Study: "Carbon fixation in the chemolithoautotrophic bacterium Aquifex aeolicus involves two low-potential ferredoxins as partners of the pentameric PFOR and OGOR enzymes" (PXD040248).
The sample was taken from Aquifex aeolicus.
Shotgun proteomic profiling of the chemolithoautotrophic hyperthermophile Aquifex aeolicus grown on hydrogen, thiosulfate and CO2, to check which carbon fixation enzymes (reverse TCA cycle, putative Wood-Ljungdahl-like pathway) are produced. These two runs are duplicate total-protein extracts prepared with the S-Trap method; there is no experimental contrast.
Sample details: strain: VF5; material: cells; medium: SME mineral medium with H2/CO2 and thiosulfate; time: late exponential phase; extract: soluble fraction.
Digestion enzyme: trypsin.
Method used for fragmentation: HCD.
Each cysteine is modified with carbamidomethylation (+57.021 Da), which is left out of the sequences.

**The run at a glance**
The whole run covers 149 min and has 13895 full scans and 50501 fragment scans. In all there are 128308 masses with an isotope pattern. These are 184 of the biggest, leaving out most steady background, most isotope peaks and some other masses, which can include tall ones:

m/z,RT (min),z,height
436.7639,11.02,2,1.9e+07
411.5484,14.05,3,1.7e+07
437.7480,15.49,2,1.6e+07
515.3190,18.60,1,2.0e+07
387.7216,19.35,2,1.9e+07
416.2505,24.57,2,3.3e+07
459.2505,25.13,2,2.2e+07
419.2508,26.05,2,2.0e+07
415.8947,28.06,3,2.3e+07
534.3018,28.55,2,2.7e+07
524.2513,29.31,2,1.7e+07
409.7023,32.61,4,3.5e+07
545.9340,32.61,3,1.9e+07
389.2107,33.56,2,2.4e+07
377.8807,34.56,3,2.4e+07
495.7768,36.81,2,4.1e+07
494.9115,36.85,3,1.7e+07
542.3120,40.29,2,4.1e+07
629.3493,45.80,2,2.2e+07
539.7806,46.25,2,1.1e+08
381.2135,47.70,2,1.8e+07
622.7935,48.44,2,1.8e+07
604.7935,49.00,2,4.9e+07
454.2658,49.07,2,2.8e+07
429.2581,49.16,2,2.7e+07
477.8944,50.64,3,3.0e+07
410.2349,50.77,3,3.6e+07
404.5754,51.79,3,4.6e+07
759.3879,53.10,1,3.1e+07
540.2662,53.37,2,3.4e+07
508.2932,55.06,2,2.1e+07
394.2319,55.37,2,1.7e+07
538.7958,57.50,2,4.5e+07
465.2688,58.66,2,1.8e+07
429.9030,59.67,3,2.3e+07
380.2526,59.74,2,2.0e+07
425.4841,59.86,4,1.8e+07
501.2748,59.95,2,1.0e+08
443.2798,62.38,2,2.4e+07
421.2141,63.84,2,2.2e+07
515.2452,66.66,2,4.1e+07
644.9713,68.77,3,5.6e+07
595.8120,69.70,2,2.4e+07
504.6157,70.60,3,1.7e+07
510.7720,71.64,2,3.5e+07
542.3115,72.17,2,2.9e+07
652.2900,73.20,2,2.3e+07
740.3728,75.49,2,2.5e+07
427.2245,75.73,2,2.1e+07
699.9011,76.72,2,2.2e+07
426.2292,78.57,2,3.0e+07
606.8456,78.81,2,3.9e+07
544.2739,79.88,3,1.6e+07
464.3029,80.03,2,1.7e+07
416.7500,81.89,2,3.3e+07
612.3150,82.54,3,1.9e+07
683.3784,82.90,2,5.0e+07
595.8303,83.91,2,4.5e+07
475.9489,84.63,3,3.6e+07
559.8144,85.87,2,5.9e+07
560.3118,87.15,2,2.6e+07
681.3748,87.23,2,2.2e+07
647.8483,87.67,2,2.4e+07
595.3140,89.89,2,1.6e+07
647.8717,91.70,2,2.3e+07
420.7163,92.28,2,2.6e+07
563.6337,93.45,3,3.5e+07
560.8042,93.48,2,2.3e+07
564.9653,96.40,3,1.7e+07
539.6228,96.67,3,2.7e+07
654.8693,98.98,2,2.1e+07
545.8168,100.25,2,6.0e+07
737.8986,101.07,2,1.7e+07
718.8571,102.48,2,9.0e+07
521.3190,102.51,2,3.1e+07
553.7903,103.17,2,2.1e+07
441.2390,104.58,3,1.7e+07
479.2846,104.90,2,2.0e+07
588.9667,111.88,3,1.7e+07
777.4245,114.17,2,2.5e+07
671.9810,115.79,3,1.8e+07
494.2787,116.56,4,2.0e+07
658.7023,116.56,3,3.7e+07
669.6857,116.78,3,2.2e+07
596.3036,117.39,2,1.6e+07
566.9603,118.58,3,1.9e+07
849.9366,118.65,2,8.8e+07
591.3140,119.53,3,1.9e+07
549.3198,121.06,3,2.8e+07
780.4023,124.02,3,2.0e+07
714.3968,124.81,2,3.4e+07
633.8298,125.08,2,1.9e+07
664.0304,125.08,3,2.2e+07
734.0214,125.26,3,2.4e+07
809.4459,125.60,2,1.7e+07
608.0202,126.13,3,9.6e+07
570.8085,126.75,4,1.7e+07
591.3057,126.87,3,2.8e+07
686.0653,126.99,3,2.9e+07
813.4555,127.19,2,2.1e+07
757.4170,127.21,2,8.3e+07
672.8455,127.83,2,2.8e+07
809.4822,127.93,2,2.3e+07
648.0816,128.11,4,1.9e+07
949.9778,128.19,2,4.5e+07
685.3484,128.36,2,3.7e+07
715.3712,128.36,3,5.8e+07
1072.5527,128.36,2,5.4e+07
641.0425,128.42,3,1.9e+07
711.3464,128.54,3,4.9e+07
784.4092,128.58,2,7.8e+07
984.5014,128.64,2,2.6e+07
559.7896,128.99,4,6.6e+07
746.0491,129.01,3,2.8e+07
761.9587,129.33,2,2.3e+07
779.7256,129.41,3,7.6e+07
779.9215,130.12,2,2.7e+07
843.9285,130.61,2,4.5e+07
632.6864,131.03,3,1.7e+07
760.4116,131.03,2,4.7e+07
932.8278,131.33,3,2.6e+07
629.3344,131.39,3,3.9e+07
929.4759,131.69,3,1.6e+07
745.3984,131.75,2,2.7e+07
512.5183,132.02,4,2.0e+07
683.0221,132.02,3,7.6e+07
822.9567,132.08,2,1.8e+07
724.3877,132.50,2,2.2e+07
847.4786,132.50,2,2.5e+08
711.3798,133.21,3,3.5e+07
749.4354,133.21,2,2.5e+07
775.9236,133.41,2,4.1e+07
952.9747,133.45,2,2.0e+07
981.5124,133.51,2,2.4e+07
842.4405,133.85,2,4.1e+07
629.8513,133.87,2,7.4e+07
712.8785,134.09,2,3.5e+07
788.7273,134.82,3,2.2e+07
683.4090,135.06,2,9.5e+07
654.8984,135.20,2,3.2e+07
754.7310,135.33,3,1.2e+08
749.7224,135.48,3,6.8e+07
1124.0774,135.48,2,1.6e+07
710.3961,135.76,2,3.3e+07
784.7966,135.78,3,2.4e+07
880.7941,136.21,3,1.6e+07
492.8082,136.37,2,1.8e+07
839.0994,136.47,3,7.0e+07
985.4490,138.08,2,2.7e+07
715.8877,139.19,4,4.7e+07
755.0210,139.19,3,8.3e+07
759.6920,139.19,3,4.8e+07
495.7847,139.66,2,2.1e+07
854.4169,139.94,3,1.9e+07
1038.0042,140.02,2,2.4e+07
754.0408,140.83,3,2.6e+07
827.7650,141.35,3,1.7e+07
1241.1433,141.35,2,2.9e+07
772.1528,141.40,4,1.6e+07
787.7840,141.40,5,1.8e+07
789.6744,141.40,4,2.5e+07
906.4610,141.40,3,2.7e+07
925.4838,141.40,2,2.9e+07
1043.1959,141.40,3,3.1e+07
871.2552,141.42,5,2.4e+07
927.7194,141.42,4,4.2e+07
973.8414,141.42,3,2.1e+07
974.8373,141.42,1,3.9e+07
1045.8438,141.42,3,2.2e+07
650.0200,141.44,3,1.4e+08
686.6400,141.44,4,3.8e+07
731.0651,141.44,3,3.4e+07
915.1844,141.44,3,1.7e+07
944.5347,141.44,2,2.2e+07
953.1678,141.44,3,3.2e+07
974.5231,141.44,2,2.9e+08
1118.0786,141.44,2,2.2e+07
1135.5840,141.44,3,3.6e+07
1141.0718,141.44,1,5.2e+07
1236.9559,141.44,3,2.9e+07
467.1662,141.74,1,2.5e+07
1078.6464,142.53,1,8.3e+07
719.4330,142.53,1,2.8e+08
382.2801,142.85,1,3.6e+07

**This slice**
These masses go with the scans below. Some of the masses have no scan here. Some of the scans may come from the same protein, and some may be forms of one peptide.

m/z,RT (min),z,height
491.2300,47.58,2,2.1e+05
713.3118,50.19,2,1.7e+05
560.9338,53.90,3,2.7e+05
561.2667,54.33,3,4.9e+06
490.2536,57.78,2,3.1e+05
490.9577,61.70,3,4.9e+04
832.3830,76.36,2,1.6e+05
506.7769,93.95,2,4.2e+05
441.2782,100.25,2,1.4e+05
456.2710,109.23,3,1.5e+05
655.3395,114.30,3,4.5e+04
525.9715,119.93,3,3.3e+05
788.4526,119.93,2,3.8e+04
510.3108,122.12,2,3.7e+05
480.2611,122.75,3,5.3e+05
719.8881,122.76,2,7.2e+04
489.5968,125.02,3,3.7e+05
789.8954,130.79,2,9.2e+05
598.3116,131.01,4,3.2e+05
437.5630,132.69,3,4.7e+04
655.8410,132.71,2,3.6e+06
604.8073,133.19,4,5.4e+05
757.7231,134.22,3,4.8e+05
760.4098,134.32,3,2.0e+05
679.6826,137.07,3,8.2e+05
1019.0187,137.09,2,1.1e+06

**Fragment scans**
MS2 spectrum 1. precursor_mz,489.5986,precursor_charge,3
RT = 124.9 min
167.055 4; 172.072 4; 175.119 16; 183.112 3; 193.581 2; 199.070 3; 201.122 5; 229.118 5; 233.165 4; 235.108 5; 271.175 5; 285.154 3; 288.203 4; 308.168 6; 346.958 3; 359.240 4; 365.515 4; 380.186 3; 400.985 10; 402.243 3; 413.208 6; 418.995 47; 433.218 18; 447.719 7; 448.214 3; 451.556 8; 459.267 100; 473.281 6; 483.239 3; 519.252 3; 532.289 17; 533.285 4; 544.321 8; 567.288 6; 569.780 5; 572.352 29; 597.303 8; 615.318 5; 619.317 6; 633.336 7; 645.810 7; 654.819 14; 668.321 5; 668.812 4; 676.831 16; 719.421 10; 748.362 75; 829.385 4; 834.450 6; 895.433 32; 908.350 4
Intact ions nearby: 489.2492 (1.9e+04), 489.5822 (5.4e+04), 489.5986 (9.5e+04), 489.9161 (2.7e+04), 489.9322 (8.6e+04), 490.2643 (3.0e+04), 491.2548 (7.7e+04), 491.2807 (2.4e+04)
Candidate peptides:
  RFEVTDFIGNIR (99%)
Peak assignments: 172.07 int. GN, 175.12 y1, 183.11 int. VT-H2O, 201.12 int. VT, 229.12 int. EV, 271.18 y2-NH3, 285.15 int. IGN, 288.20 y2, 308.17 b5-H2O 2+, 402.24 y3, 433.22 b3, 448.21 b7 2+, 459.27 y4, 532.29 b4, 572.35 y5, 615.32 b5-H2O, 633.34 b5, 719.42 y6, 748.36 b6, 834.45 y7, 895.43 b7

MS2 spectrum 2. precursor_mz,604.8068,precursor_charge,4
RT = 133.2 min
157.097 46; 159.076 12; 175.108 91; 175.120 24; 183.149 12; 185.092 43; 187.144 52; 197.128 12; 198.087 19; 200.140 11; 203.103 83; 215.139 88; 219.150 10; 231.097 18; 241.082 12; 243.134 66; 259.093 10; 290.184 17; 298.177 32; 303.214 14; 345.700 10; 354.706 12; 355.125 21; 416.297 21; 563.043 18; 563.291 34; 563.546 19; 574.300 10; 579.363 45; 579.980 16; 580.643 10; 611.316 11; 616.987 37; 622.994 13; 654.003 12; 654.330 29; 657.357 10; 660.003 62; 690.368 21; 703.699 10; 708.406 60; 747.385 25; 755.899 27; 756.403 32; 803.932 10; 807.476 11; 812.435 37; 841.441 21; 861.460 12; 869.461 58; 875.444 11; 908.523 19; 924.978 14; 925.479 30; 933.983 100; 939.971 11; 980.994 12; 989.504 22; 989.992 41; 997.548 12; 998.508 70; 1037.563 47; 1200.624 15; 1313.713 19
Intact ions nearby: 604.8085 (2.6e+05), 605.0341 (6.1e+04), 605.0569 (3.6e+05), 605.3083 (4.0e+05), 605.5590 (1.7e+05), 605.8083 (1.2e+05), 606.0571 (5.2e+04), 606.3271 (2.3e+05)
Candidate peptides: none found

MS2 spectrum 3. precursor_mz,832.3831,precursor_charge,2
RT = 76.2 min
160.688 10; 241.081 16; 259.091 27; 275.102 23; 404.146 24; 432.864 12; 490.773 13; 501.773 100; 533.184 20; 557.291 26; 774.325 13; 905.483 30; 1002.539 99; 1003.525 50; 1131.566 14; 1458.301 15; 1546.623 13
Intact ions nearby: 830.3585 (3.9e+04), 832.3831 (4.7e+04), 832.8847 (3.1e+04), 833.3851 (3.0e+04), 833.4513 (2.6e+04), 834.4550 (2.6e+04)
Candidate peptides:
  (pyro)-QYEEEPPENYKVR (90%)
Peak assignments: 241.08 int. EE-H2O, 259.09 int. EE, 275.10 b2, 404.15 b3, 501.77 y8 2+, 533.18 b4, 557.29 y9-H2O 2+, 905.48 y7, 1002.54 y8, 1131.57 y9

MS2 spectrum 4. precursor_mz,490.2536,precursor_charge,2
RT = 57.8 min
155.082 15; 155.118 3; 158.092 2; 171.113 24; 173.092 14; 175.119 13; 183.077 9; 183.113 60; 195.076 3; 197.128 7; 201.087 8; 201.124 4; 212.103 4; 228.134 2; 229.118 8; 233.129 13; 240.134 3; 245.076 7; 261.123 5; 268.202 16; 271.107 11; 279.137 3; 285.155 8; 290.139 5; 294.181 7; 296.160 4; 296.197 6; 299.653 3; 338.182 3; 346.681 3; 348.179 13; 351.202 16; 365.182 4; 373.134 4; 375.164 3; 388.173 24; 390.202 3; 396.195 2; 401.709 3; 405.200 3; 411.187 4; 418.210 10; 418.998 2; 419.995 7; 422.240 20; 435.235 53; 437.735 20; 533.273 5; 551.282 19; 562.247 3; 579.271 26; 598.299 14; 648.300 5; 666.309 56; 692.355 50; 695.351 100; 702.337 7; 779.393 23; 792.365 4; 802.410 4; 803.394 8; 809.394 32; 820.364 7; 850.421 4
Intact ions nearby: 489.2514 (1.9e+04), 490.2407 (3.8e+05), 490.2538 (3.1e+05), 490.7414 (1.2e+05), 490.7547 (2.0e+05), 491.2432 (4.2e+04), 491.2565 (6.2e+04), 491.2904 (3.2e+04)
Candidate peptides:
  GINPYPYR (99%)
Peak assignments: 158.09 y1-NH3, 171.11 b2, 175.12 y1, 285.16 b3, 299.65 y4 2+, 338.18 y2, 348.18 y5 2+, 365.18 b4-NH3, 375.16 int. NPY, 405.20 y6 2+, 418.21 y3-NH3, 435.24 y3, 598.30 y4, 695.35 y5, 792.37 y6-NH3, 809.39 y6
Likely interfering peptide: EALDEAGFK, 2+, precursor 490.24. Ions: 201.09 b2, 294.18 y2, 351.20 y3, 422.24 y4, 551.28 y5, 666.31 y6, 779.39 y7

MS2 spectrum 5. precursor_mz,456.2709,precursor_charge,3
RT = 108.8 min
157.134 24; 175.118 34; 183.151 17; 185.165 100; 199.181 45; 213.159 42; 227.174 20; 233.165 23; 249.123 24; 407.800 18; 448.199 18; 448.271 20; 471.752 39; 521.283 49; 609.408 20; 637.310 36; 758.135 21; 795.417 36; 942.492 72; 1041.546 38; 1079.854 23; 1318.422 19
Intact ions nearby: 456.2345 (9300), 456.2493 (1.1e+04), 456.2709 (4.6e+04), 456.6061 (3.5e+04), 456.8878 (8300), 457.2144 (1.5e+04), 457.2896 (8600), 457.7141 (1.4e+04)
Candidate peptides:
  VLIVFYKDLEK (90%)
Peak assignments: 185.17 a2, 199.18 int. LI-CO, 213.16 b2, 227.17 int. LI, 471.75 y7 2+, 521.28 y8 2+, 795.42 y6, 942.49 y7, 1041.55 y8

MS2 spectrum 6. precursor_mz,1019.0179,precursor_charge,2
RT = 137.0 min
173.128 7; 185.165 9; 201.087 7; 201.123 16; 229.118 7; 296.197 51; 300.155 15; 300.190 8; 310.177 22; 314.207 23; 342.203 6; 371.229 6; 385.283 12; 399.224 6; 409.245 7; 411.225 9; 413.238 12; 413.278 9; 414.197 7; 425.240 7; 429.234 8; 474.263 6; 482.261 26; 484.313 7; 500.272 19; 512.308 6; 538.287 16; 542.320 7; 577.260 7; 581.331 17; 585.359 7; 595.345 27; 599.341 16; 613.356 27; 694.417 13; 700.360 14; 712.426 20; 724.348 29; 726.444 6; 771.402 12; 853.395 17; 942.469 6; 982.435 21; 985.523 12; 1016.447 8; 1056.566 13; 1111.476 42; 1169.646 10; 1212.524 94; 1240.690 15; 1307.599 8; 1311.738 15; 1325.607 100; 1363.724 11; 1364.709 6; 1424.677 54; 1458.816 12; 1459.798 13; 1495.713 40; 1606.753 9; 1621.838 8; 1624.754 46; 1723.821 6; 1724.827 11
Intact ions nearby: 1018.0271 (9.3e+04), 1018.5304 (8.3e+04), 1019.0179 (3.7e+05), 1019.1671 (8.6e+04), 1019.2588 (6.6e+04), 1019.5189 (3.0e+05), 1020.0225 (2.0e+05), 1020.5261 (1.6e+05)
Candidate peptides:
  LSLVEAVLTEEEGEEVYK (99%)
Peak assignments: 173.13 a2, 201.09 int. EA, 201.12 b2, 229.12 int. VE, 296.20 b3-H2O, 300.16 int. VEA, 300.19 int. SLV, 310.18 y2, 314.21 b3, 342.20 int. LVE, 385.28 a4, 399.22 int. VEAV, 409.25 y3, 413.24 int. LVEA, 413.28 b4, 429.23 int. SLVE, 538.29 y4, 542.32 b5, 585.36 a6, 595.35 b6-H2O, 613.36 b6, 694.42 b7-H2O, 712.43 b7, 724.35 y6, 853.40 y7, 982.44 y8, 1111.48 y9, 1212.52 y10, 1307.60 y11-H2O, 1325.61 y11, 1424.68 y12, 1495.71 y13, 1606.75 y14-H2O, 1624.75 y14, 1723.82 y15, 1724.83 y15 13C

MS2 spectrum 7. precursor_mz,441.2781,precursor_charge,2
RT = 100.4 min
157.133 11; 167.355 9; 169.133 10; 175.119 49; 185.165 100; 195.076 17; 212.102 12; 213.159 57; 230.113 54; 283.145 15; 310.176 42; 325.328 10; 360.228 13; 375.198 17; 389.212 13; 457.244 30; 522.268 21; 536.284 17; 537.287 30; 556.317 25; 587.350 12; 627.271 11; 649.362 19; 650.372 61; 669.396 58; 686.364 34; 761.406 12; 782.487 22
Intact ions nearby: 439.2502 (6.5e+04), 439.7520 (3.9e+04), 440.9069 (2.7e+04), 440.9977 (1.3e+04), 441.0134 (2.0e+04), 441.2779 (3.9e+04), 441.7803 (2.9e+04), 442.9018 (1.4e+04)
Compared with scan 5, this peptide measures about 485.25 Da lighter. Recurring here: that scan's b2. Moved by the same mass: scan 5's y6 to 310.18 (y2 here), y7 to 457.24 (y3 here).
Candidate peptides:
  VLIVFYK (95%)
Peak assignments: 185.17 a2, 213.16 b2, 310.18 y2, 360.23 int. IVF, 457.24 y3, 556.32 y4, 669.40 y5, 782.49 y6

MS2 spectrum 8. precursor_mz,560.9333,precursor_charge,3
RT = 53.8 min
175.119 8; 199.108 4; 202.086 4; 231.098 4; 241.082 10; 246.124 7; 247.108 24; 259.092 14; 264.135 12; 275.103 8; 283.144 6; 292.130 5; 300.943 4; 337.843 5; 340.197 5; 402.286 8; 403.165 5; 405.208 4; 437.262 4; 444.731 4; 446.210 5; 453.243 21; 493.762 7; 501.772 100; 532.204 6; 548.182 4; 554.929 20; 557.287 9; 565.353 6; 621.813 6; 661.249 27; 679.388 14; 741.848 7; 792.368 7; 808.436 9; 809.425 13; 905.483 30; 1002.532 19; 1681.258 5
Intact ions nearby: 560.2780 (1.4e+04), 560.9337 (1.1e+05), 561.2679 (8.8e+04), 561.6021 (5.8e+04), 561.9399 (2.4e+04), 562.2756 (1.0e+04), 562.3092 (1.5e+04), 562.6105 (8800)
Against scan 3, the neutral mass is about 17.03 Da heavier. The peaks in common include scan 3's y7, y8 and y8 2+. Shifted by that mass: scan 3's b2 to 292.13.
Candidate peptides:
  QYEEEPPENYKVR (99%)
Peak assignments: 175.12 y1, 231.10 int. EE-CO, 241.08 int. EE-H2O, 259.09 int. EE, 264.14 a2, 275.10 b2-NH3, 292.13 b2, 340.20 y5 2+, 402.29 y3, 403.17 b3-H2O, 444.73 y7-NH3 2+, 453.24 y7 2+, 501.77 y8 2+, 532.20 b4-H2O, 554.93 prec-H2O 3+, 557.29 y9-H2O 2+, 565.35 y4, 621.81 y10-H2O 2+, 661.25 b5-H2O, 679.39 y5, 808.44 y6, 905.48 y7, 1002.53 y8

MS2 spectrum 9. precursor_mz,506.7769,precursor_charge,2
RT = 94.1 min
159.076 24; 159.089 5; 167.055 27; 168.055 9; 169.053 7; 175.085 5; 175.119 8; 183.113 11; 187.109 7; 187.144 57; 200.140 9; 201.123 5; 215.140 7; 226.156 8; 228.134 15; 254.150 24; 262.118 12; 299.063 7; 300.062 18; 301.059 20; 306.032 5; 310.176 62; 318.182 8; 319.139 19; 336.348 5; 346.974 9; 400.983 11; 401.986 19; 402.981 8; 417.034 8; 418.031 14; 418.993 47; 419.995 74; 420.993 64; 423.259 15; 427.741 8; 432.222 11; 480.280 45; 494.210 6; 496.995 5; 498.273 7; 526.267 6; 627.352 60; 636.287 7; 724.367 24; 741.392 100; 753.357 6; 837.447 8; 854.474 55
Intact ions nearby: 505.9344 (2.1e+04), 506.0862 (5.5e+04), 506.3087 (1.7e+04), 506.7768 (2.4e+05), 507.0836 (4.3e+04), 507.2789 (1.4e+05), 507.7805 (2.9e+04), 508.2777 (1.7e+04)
Candidate peptides:
  GTLNFGLYK (99%)
Peak assignments: 159.08 b2, 187.14 int. TL-CO, 200.14 int. LN-CO, 215.14 int. TL, 228.13 int. LN, 254.15 b3-H2O, 262.12 int. NF, 310.18 y2, 318.18 int. FGL, 319.14 int. NFG, 423.26 y3, 427.74 y7 2+, 432.22 int. LNFG, 480.28 y4, 627.35 y5, 724.37 y6-NH3, 741.39 y6, 837.45 y7-NH3, 854.47 y7

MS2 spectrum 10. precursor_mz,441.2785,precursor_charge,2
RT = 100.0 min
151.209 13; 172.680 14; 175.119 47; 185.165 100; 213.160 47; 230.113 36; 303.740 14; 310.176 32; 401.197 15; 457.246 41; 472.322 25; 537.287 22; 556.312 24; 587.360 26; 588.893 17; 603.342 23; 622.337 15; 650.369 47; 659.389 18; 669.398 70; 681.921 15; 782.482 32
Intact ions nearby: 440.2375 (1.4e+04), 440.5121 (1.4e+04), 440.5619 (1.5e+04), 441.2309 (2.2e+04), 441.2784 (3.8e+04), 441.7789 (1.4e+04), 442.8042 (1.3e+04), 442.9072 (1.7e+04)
Same precursor as scan 7 and at about the same time. Recurring here: that scan's b2, y2, y3, y4, y5 and y6.
Candidate peptides:
  VLIVFYK (95%)
Peak assignments: 185.17 a2, 213.16 b2, 310.18 y2, 457.25 y3, 556.31 y4, 669.40 y5, 782.48 y6

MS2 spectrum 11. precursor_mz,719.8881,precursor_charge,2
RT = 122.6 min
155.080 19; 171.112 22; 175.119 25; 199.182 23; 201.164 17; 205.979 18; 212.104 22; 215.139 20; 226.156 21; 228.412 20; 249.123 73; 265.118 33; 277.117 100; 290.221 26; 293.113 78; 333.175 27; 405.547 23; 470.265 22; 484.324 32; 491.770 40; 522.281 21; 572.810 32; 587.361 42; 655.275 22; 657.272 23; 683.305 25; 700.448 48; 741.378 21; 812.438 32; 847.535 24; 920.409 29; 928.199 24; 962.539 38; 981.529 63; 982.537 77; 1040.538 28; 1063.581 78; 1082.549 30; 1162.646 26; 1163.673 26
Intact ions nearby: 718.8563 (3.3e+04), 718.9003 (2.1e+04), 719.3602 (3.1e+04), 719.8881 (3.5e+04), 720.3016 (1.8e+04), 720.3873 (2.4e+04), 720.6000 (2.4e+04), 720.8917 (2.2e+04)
Candidate peptides:
  FEVTDFIGNIRK (90%)
Peak assignments: 249.12 a2, 277.12 b2, 587.36 y5, 700.45 y6, 962.54 y8, 1063.58 y9, 1162.65 y10

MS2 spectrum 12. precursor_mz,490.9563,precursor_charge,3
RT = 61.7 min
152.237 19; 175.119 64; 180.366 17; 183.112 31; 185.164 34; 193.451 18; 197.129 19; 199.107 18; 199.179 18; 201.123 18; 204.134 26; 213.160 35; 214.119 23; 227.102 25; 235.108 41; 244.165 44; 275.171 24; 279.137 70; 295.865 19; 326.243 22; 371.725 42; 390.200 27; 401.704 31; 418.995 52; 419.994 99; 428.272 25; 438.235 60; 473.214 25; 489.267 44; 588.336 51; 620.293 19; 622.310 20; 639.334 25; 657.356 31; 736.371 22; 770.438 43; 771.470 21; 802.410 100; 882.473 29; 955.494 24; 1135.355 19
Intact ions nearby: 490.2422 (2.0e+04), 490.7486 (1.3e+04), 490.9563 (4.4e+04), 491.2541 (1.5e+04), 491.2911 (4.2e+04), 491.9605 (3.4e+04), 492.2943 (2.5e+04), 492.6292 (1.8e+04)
Candidate peptides:
  KLKGDDILVVDAGK (98%)
Peak assignments: 204.13 y2, 275.17 y3, 390.20 y4, 489.27 y5, 588.34 y6, 657.36 b6, 770.44 b7

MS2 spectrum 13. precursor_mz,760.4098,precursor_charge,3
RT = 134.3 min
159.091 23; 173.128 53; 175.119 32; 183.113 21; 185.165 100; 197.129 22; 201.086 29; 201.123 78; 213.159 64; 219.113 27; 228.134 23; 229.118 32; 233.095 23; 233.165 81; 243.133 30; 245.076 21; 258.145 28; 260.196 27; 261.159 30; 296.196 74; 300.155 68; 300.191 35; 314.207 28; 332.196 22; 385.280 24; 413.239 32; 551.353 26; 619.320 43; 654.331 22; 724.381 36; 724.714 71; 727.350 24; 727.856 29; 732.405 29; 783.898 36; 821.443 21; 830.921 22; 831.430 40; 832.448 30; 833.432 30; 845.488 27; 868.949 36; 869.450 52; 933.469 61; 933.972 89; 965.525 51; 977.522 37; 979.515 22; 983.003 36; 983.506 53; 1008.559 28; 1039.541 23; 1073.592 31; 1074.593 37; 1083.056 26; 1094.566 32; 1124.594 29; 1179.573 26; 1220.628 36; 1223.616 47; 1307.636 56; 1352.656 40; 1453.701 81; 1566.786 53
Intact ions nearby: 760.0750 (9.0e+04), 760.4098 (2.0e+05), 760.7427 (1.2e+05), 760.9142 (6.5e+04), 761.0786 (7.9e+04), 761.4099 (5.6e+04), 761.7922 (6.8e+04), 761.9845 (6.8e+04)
Candidate peptides:
  LSLVEAVLTEEEGEEVYKIK via the M+1 peak (99%)
Peak assignments: 173.13 a2, 183.11 b2-H2O, 201.12 b2, 260.20 y2, 296.20 b3-H2O, 300.16 int. VEA, 300.19 int. SLV, 314.21 b3, 413.24 int. LVEA, 551.35 y4, 727.35 y12 2+, 727.86 y12 2+ 13C, 783.90 y13 2+, 833.43 y14 2+, 868.95 y15 2+, 869.45 y15 2+ 13C, 933.47 y16 2+, 933.97 y16 2+ 13C, 965.53 y8, 983.00 y17 2+, 983.51 y17 2+ 13C, 1039.54 y18 2+, 1083.06 y19 2+, 1094.57 y9, 1223.62 y10, 1352.66 y11, 1453.70 y12, 1566.79 y13

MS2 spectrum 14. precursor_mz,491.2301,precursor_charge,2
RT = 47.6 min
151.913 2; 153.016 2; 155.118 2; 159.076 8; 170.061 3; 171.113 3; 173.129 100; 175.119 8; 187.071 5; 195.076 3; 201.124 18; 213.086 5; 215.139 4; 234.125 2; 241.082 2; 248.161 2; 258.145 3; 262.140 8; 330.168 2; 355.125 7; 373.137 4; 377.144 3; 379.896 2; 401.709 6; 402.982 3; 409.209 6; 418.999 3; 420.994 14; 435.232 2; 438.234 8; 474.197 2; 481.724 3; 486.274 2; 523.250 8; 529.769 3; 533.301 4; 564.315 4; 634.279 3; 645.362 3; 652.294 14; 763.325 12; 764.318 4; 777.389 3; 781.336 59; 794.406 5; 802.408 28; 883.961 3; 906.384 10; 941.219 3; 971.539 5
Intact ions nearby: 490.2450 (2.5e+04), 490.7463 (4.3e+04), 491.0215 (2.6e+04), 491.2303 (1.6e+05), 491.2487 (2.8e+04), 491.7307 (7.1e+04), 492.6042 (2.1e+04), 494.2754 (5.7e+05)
Candidate peptides:
  SLEENFDK (99%)
Peak assignments: 173.13 a2, 201.12 b2, 262.14 y2, 330.17 b3, 355.13 int. EEN-H2O, 373.14 int. EEN, 377.14 int. NFD, 409.21 y3, 523.25 y4, 634.28 y5-H2O, 652.29 y5, 763.33 y6-H2O, 764.32 y6-NH3, 781.34 y6

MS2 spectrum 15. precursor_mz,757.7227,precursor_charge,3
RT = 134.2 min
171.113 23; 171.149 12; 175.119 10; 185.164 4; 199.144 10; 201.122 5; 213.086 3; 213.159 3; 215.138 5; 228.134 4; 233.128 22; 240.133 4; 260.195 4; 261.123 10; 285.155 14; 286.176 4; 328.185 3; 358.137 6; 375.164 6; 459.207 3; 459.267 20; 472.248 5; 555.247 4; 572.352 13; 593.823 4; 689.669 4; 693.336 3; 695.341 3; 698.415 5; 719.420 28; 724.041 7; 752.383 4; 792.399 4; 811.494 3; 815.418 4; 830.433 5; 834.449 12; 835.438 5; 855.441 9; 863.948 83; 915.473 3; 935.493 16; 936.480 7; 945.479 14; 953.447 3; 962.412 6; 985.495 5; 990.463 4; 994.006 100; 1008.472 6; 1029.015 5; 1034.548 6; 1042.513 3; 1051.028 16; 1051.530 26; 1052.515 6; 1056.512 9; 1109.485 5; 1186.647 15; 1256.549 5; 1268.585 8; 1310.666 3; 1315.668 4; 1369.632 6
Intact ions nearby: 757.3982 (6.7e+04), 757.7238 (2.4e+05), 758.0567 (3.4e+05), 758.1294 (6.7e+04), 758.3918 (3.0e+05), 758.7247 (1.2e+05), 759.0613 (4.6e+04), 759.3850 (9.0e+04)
Compared with scan 1, this peptide measures about 804.37 Da heavier. Shared peaks include that scan's y1, y4, y5, y6 and y7.
Candidate peptides:
  GINPYPYRFEVTDFIGNIR (99%)
Peak assignments: 171.11 b2, 175.12 y1, 201.12 int. VT, 228.13 int. IN, 233.13 int. PY-CO, 261.12 int. PY, 285.16 b3, 375.16 int. NPY, 459.27 y4, 572.35 y5, 693.34 int. PYRFE, 719.42 y6, 792.40 int. PYRFEV, 815.42 y13 2+, 834.45 y7, 855.44 y14-NH3 2+, 863.95 y14 2+, 935.49 y8, 936.48 y15-H2O 2+, 945.48 y15 2+, 985.50 y16-NH3 2+, 994.01 y16 2+, 1042.51 y17-NH3 2+, 1051.03 y17 2+, 1051.53 y17 2+ 13C, 1310.67 y11

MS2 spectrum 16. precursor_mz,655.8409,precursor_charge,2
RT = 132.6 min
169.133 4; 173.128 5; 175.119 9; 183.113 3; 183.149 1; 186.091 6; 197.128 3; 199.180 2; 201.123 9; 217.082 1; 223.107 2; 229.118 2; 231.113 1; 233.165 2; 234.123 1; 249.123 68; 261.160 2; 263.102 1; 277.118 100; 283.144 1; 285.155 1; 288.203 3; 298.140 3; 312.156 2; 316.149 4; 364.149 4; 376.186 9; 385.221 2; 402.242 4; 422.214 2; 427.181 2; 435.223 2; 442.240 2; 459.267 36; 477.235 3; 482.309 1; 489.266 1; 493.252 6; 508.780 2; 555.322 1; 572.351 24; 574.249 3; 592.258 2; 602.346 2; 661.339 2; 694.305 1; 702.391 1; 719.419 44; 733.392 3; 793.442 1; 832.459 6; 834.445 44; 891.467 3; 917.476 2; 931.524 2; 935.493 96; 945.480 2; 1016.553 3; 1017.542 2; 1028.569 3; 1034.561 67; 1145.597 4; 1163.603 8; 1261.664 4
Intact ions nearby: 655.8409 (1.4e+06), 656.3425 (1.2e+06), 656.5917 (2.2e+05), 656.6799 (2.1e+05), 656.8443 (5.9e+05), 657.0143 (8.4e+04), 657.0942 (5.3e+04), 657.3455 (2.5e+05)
Compared with scan 11, this peptide measures about 128.09 Da lighter. The peaks in common include that scan's b2. Moved by the same mass: that scan's y5 to 459.27 (y4 here), y6 to 572.35 (y5 here), y8 to 834.45 (y7 here), y9 to 935.49 (y8 here), y10 to 1034.56 (y9 here).
Candidate peptides:
  FEVTDFIGNIR (99%)
Peak assignments: 173.13 int. VT-CO, 175.12 y1, 183.11 int. VT-H2O, 201.12 int. VT, 217.08 int. TD, 229.12 int. EV, 233.17 int. FI-CO, 249.12 a2, 261.16 int. FI, 263.10 int. DF, 277.12 b2, 285.16 int. IGN, 288.20 y2, 298.14 int. VTD-H2O, 316.15 int. VTD, 364.15 int. TDF, 376.19 b3, 385.22 y3-NH3, 402.24 y3, 442.24 y4-NH3, 459.27 y4, 477.24 b4, 508.78 y9-H2O 2+, 555.32 y5-NH3, 572.35 y5, 574.25 b5-H2O, 592.26 b5, 702.39 y6-NH3, 719.42 y6, 834.45 y7, 917.48 y8-H2O, 935.49 y8, 1016.55 y9-H2O, 1017.54 y9-NH3, 1034.56 y9, 1145.60 y10-H2O, 1163.60 y10

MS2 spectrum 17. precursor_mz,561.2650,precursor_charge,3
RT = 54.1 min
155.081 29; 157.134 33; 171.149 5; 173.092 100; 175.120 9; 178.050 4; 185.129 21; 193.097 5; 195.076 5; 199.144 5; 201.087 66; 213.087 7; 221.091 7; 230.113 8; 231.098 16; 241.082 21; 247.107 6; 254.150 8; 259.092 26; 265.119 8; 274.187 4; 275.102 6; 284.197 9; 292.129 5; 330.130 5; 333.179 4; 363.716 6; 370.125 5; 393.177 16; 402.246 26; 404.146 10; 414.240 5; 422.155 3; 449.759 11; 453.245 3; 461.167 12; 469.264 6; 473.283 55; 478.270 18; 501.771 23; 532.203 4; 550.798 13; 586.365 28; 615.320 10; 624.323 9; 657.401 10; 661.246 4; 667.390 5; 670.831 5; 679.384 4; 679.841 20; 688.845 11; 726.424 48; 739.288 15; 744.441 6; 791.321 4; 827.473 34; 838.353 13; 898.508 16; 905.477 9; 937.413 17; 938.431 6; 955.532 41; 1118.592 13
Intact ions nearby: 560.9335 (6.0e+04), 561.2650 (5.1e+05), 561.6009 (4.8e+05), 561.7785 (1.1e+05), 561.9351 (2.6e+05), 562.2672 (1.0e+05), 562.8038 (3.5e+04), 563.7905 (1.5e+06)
Candidate peptides:
  QYEEEPPENYKVR via the M+1 peak (80%)
Peak assignments: 175.12 y1, 274.19 y2, 275.10 b2-NH3, 292.13 b2, 393.18 a3, 404.15 b3-NH3, 453.25 y7 2+, 501.77 y8 2+, 532.20 b4-H2O, 661.25 b5-H2O, 679.38 y5, 905.48 y7

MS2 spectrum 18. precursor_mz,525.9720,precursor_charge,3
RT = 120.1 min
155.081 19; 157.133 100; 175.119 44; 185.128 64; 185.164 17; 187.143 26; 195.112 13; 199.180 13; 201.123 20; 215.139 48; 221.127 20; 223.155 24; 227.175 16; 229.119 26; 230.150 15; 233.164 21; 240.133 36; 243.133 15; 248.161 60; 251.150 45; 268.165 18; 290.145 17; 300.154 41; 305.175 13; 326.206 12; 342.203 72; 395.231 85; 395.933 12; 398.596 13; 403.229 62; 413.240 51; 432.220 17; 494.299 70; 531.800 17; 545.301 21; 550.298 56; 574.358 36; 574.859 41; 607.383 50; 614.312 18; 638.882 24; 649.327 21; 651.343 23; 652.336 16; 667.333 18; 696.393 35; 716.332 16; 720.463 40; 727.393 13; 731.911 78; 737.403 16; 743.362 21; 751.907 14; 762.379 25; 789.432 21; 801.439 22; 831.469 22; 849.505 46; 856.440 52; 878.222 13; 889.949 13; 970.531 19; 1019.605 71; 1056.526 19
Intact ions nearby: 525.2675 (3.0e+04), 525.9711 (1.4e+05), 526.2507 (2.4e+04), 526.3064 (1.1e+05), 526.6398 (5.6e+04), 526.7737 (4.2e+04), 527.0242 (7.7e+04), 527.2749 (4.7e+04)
Candidate peptides:
  LADEKGIEILVFTK (99%)
Peak assignments: 157.13 a2, 185.13 b2, 199.18 int. IL-CO, 215.14 int. IE-CO, 227.18 int. IL, 230.15 y2-H2O, 243.13 int. IE, 248.16 y2, 300.15 b3, 395.23 y3, 413.24 int. GIEI, 494.30 y4, 574.36 y10 2+, 574.86 y10 2+ 13C, 607.38 y5, 614.31 b6, 638.88 y11 2+, 696.39 y12 2+, 720.46 y6, 727.39 b7, 731.91 y13 2+, 849.51 y7, 856.44 b8, 1019.61 y9

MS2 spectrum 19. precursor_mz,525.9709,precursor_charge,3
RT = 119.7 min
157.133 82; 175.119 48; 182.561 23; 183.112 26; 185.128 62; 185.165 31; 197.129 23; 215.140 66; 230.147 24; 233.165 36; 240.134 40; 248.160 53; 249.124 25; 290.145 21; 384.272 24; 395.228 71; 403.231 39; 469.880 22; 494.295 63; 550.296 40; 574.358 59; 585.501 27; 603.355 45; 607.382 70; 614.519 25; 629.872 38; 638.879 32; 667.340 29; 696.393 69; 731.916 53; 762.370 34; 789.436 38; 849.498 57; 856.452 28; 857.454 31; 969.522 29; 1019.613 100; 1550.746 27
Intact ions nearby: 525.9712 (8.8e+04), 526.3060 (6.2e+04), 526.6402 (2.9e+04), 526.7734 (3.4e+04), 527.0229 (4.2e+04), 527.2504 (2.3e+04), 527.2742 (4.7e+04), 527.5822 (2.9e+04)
Same precursor as scan 18 and at about the same time. Recurring here: scan 18's y4, y5, y7, y9, y10 2+, y11 2+, y12 2+ and y13 2+.
Candidate peptides:
  LADEKGIEILVFTK (99%)
Peak assignments: 157.13 a2, 185.13 b2, 230.15 y2-H2O, 248.16 y2, 249.12 int. FT, 395.23 y3, 494.30 y4, 574.36 y10 2+, 607.38 y5, 629.87 y11-H2O 2+, 638.88 y11 2+, 696.39 y12 2+, 731.92 y13 2+, 849.50 y7, 856.45 b8, 969.52 b9, 1019.61 y9

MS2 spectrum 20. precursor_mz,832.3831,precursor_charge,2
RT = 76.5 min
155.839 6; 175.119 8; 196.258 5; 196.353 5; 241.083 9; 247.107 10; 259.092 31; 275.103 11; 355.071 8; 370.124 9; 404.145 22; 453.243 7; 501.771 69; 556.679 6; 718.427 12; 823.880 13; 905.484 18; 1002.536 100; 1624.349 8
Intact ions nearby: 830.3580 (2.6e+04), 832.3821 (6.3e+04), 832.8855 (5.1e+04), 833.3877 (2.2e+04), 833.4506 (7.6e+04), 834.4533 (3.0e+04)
The same precursor as scan 3 and at about the same time. Shared peaks include scan 3's b2, b3, y7, y8 and y8 2+.
Candidate peptides:
  (pyro)-QYEEEPPENYKVR (90%)
Peak assignments: 175.12 y1, 241.08 int. EE-H2O, 247.11 a2, 259.09 int. EE, 275.10 b2, 404.15 b3, 453.24 y7 2+, 501.77 y8 2+, 905.48 y7, 1002.54 y8

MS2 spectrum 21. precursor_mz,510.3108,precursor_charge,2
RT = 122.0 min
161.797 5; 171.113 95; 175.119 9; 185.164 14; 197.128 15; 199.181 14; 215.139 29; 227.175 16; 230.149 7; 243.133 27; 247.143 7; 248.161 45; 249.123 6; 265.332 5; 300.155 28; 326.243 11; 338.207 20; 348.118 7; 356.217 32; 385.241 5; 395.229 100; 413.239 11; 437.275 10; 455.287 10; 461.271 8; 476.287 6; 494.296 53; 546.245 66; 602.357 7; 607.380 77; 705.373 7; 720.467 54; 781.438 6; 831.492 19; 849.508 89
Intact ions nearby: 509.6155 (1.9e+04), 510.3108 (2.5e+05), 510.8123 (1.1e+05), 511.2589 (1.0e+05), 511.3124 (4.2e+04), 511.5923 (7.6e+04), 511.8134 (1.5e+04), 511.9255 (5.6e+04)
Relative to scan 19, the neutral mass is about 556.28 Da lighter. Recurring here: that scan's y2, y3, y4, y5 and y7. Shifted by that mass: that scan's b9 to 413.24 (b4 here).
Candidate peptides:
  GIEILVFTK (99%)
Peak assignments: 171.11 b2, 199.18 int. IL-CO, 215.14 int. IE-CO, 227.18 int. IL, 230.15 y2-H2O, 243.13 int. IE, 247.14 int. VF, 248.16 y2, 249.12 int. FT, 300.16 b3, 326.24 int. ILV, 338.21 int. IEI-H2O, 356.22 int. IEI, 395.23 y3, 413.24 b4, 455.29 int. EILV, 476.29 y4-H2O, 494.30 y4, 607.38 y5, 720.47 y6, 831.49 y7-H2O, 849.51 y7

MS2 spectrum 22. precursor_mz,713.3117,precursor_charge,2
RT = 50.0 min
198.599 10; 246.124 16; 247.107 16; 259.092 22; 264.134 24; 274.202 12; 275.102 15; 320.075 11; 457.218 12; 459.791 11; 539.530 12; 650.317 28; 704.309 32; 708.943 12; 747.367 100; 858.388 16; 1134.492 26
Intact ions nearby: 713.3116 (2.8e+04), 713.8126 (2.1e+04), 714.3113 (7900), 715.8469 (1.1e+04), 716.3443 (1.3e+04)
Candidate peptides:
  QYEEEPPENYK (90%)
Peak assignments: 259.09 int. EE, 264.13 a2, 275.10 b2-NH3, 650.32 y5, 704.31 prec-H2O 2+, 747.37 y6, 858.39 y7-H2O, 1134.49 y9

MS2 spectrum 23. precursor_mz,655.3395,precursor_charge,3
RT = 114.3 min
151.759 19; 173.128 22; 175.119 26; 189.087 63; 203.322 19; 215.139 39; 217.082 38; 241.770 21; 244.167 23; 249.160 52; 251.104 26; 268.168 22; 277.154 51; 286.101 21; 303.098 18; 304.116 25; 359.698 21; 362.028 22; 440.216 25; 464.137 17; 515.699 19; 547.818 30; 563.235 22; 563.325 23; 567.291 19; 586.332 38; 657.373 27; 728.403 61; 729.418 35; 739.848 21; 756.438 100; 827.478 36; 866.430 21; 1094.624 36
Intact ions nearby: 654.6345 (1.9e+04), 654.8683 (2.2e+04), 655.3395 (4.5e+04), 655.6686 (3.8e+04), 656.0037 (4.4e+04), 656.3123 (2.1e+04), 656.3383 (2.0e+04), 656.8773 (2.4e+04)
Candidate peptides: none found

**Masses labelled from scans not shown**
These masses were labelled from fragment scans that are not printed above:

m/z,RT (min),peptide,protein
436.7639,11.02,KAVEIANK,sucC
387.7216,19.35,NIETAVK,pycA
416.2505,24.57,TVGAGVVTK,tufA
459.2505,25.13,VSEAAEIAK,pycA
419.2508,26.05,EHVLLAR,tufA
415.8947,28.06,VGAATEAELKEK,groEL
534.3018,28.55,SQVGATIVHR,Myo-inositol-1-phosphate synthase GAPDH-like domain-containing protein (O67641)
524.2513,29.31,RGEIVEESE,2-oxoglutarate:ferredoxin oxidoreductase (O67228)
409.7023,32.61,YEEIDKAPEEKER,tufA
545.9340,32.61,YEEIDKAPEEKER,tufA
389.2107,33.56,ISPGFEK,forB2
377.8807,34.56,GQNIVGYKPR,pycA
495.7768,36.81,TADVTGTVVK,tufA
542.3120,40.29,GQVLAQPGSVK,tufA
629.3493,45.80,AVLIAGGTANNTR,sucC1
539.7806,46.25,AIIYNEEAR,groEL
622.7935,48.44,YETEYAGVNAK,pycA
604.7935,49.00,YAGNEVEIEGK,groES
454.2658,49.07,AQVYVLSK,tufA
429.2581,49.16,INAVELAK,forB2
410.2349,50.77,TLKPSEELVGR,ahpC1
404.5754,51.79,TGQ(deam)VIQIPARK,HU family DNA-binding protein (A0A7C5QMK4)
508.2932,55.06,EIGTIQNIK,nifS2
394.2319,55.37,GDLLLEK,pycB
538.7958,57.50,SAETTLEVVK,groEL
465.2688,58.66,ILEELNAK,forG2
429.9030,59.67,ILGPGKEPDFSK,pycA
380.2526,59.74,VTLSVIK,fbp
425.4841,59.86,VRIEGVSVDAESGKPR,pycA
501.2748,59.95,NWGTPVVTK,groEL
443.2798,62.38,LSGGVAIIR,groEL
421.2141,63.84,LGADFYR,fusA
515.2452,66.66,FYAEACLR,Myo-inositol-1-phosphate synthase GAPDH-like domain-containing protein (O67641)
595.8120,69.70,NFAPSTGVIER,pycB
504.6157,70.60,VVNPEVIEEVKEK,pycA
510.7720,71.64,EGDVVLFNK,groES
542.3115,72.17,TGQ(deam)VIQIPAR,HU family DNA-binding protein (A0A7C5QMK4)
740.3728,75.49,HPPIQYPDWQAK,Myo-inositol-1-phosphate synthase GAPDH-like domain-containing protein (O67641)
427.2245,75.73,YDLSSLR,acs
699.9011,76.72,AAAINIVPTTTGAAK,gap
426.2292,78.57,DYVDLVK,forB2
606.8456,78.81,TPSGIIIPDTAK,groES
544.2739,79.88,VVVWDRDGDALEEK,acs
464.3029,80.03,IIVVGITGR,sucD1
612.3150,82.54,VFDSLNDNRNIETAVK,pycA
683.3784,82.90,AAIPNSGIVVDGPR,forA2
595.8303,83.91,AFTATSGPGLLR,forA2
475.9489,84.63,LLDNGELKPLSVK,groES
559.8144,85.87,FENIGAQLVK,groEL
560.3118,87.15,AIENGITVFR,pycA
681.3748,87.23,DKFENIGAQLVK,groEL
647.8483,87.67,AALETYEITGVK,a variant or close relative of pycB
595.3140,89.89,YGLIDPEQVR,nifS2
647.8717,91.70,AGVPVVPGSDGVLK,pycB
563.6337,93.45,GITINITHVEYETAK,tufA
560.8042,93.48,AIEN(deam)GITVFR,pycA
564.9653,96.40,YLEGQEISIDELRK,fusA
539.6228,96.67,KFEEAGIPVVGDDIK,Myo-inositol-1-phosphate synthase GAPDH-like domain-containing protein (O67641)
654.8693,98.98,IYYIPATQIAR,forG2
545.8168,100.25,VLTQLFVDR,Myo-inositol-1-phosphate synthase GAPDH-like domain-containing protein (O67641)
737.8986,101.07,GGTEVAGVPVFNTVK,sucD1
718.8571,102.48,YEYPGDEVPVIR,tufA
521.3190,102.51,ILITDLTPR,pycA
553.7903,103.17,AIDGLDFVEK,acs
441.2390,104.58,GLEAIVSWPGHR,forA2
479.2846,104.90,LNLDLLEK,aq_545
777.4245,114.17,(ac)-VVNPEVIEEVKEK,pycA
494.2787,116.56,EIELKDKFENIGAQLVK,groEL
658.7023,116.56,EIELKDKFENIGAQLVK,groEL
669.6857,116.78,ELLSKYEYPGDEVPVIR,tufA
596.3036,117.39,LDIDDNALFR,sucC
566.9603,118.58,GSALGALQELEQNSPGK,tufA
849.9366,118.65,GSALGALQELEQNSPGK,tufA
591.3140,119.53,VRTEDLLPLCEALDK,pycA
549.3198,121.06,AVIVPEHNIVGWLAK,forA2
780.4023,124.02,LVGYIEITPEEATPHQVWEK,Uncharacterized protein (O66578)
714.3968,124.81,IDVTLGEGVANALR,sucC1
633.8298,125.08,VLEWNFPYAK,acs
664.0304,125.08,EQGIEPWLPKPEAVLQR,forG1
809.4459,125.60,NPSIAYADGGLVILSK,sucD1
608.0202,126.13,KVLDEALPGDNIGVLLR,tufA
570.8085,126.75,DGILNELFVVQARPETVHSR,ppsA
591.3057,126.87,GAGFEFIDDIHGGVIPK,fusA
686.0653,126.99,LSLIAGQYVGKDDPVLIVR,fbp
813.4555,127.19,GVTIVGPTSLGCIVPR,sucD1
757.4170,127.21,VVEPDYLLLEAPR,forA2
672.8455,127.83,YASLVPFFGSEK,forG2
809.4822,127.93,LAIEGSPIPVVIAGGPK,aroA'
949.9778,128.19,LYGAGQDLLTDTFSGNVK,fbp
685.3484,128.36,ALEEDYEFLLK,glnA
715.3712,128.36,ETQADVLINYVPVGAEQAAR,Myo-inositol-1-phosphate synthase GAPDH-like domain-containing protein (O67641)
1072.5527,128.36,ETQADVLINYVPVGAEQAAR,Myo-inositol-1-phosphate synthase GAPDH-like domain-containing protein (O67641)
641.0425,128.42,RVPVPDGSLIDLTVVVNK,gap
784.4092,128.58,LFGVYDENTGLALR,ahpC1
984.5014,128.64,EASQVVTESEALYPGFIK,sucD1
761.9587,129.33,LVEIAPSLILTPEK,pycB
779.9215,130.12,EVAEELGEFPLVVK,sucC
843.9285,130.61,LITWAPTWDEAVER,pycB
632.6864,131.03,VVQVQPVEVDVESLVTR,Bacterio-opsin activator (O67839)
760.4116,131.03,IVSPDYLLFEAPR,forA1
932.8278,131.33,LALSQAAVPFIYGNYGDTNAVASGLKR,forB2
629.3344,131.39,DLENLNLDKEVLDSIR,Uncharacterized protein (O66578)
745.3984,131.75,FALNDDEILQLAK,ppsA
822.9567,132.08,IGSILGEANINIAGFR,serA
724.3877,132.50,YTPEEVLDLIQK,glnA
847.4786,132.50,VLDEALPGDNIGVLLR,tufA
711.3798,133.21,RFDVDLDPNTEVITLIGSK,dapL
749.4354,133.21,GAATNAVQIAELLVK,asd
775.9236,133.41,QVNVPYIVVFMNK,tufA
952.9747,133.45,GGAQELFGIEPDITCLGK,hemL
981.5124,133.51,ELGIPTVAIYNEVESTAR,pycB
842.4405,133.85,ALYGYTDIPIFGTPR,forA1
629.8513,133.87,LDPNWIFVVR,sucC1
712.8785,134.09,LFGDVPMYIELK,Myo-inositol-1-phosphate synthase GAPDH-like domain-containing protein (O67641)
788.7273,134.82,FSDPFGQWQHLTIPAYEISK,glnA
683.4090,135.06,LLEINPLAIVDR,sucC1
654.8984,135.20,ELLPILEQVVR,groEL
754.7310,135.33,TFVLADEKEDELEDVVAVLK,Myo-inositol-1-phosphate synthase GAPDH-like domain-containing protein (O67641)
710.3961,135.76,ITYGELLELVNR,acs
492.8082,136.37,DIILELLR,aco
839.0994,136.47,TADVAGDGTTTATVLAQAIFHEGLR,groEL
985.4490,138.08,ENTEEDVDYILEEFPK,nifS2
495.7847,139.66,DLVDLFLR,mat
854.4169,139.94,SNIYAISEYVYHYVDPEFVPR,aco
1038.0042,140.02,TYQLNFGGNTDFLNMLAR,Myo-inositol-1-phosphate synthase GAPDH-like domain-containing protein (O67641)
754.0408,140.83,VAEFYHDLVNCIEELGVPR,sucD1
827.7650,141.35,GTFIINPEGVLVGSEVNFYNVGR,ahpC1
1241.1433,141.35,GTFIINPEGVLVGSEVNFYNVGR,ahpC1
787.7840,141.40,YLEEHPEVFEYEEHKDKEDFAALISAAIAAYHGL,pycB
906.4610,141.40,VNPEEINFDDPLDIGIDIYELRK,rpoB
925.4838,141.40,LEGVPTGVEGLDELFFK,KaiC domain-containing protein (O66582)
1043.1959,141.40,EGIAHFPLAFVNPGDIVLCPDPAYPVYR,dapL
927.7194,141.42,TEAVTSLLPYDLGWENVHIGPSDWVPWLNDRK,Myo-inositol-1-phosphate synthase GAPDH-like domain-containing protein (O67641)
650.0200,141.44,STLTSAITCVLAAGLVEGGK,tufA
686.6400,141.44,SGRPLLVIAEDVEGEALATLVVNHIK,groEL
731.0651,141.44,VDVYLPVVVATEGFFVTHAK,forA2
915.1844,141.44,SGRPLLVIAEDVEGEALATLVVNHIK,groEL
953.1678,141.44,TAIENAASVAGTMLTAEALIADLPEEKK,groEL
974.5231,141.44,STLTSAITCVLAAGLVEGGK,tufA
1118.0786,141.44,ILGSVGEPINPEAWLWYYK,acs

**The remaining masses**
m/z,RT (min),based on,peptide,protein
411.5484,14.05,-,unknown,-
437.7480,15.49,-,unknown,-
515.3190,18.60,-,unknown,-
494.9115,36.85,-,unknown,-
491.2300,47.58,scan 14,SLEENFDK,aq_255
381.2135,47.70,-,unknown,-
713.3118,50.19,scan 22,QYEEEPPENYK,lysS
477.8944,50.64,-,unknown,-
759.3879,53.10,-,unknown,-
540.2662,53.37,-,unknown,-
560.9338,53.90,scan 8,QYEEEPPENYKVR,lysS
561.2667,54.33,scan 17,QYEEEPPENYKVR via the M+1 peak (uncertain),"lysS, if the peptide is right"
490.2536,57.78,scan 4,GINPYPYR,lysS
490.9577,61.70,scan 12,KLKGDDILVVDAGK,aq_255
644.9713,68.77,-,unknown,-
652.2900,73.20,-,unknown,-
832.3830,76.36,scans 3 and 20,(pyro)-QYEEEPPENYKVR,lysS
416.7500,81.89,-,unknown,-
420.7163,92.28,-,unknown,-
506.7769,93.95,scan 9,GTLNFGLYK,aq_255
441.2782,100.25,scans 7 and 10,VLIVFYK,aq_255
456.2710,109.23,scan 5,VLIVFYKDLEK,aq_255
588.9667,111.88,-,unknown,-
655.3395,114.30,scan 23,unknown,-
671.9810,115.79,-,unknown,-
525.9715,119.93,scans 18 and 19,LADEKGIEILVFTK,lysS
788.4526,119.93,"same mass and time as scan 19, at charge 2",LADEKGIEILVFTK,lysS
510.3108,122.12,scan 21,GIEILVFTK,lysS
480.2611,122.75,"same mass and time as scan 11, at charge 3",FEVTDFIGNIRK,lysS
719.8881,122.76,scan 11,FEVTDFIGNIRK,lysS
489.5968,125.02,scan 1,RFEVTDFIGNIR,lysS
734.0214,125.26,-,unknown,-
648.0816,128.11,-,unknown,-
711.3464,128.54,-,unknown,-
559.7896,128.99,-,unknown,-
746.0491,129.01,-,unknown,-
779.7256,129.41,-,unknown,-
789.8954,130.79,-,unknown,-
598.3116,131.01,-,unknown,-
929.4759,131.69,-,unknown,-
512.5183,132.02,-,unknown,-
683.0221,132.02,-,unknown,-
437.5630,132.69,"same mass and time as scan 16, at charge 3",FEVTDFIGNIR,lysS
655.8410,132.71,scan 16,FEVTDFIGNIR,lysS
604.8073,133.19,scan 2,unknown,-
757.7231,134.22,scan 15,GINPYPYRFEVTDFIGNIR,lysS
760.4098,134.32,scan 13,LSLVEAVLTEEEGEEVYKIK via the M+1 peak,lysS
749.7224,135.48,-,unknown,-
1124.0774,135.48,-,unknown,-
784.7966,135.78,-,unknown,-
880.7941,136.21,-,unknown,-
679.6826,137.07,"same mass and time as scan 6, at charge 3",LSLVEAVLTEEEGEEVYK,lysS
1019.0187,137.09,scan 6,LSLVEAVLTEEEGEEVYK,lysS
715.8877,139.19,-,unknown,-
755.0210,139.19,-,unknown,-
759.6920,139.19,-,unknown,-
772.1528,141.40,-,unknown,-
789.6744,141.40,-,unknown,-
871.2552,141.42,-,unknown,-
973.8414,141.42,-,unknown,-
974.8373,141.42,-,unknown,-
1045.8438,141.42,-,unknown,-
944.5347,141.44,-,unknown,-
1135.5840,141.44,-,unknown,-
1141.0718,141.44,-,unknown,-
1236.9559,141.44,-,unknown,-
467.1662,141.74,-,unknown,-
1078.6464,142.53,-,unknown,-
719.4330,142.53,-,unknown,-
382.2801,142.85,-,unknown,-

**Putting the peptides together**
- Scans 1, 3, 4, 6, 8, 11, 13, 15, 16, 18, 19, 20, 21 and 22: 11 peptides of Lysine--tRNA ligase (lysS, O67258). These scans cover residues 36-68, 87-100 and 123-142 of its 597 residues. Scan 17 may belong here too.
- Scans 5, 7, 9, 10, 12 and 14: 5 peptides of Uncharacterized protein aq_255 (aq_255, O66616). These scans cover residues 3-13, 64-72, 76-89 and 131-138 of its 161 residues.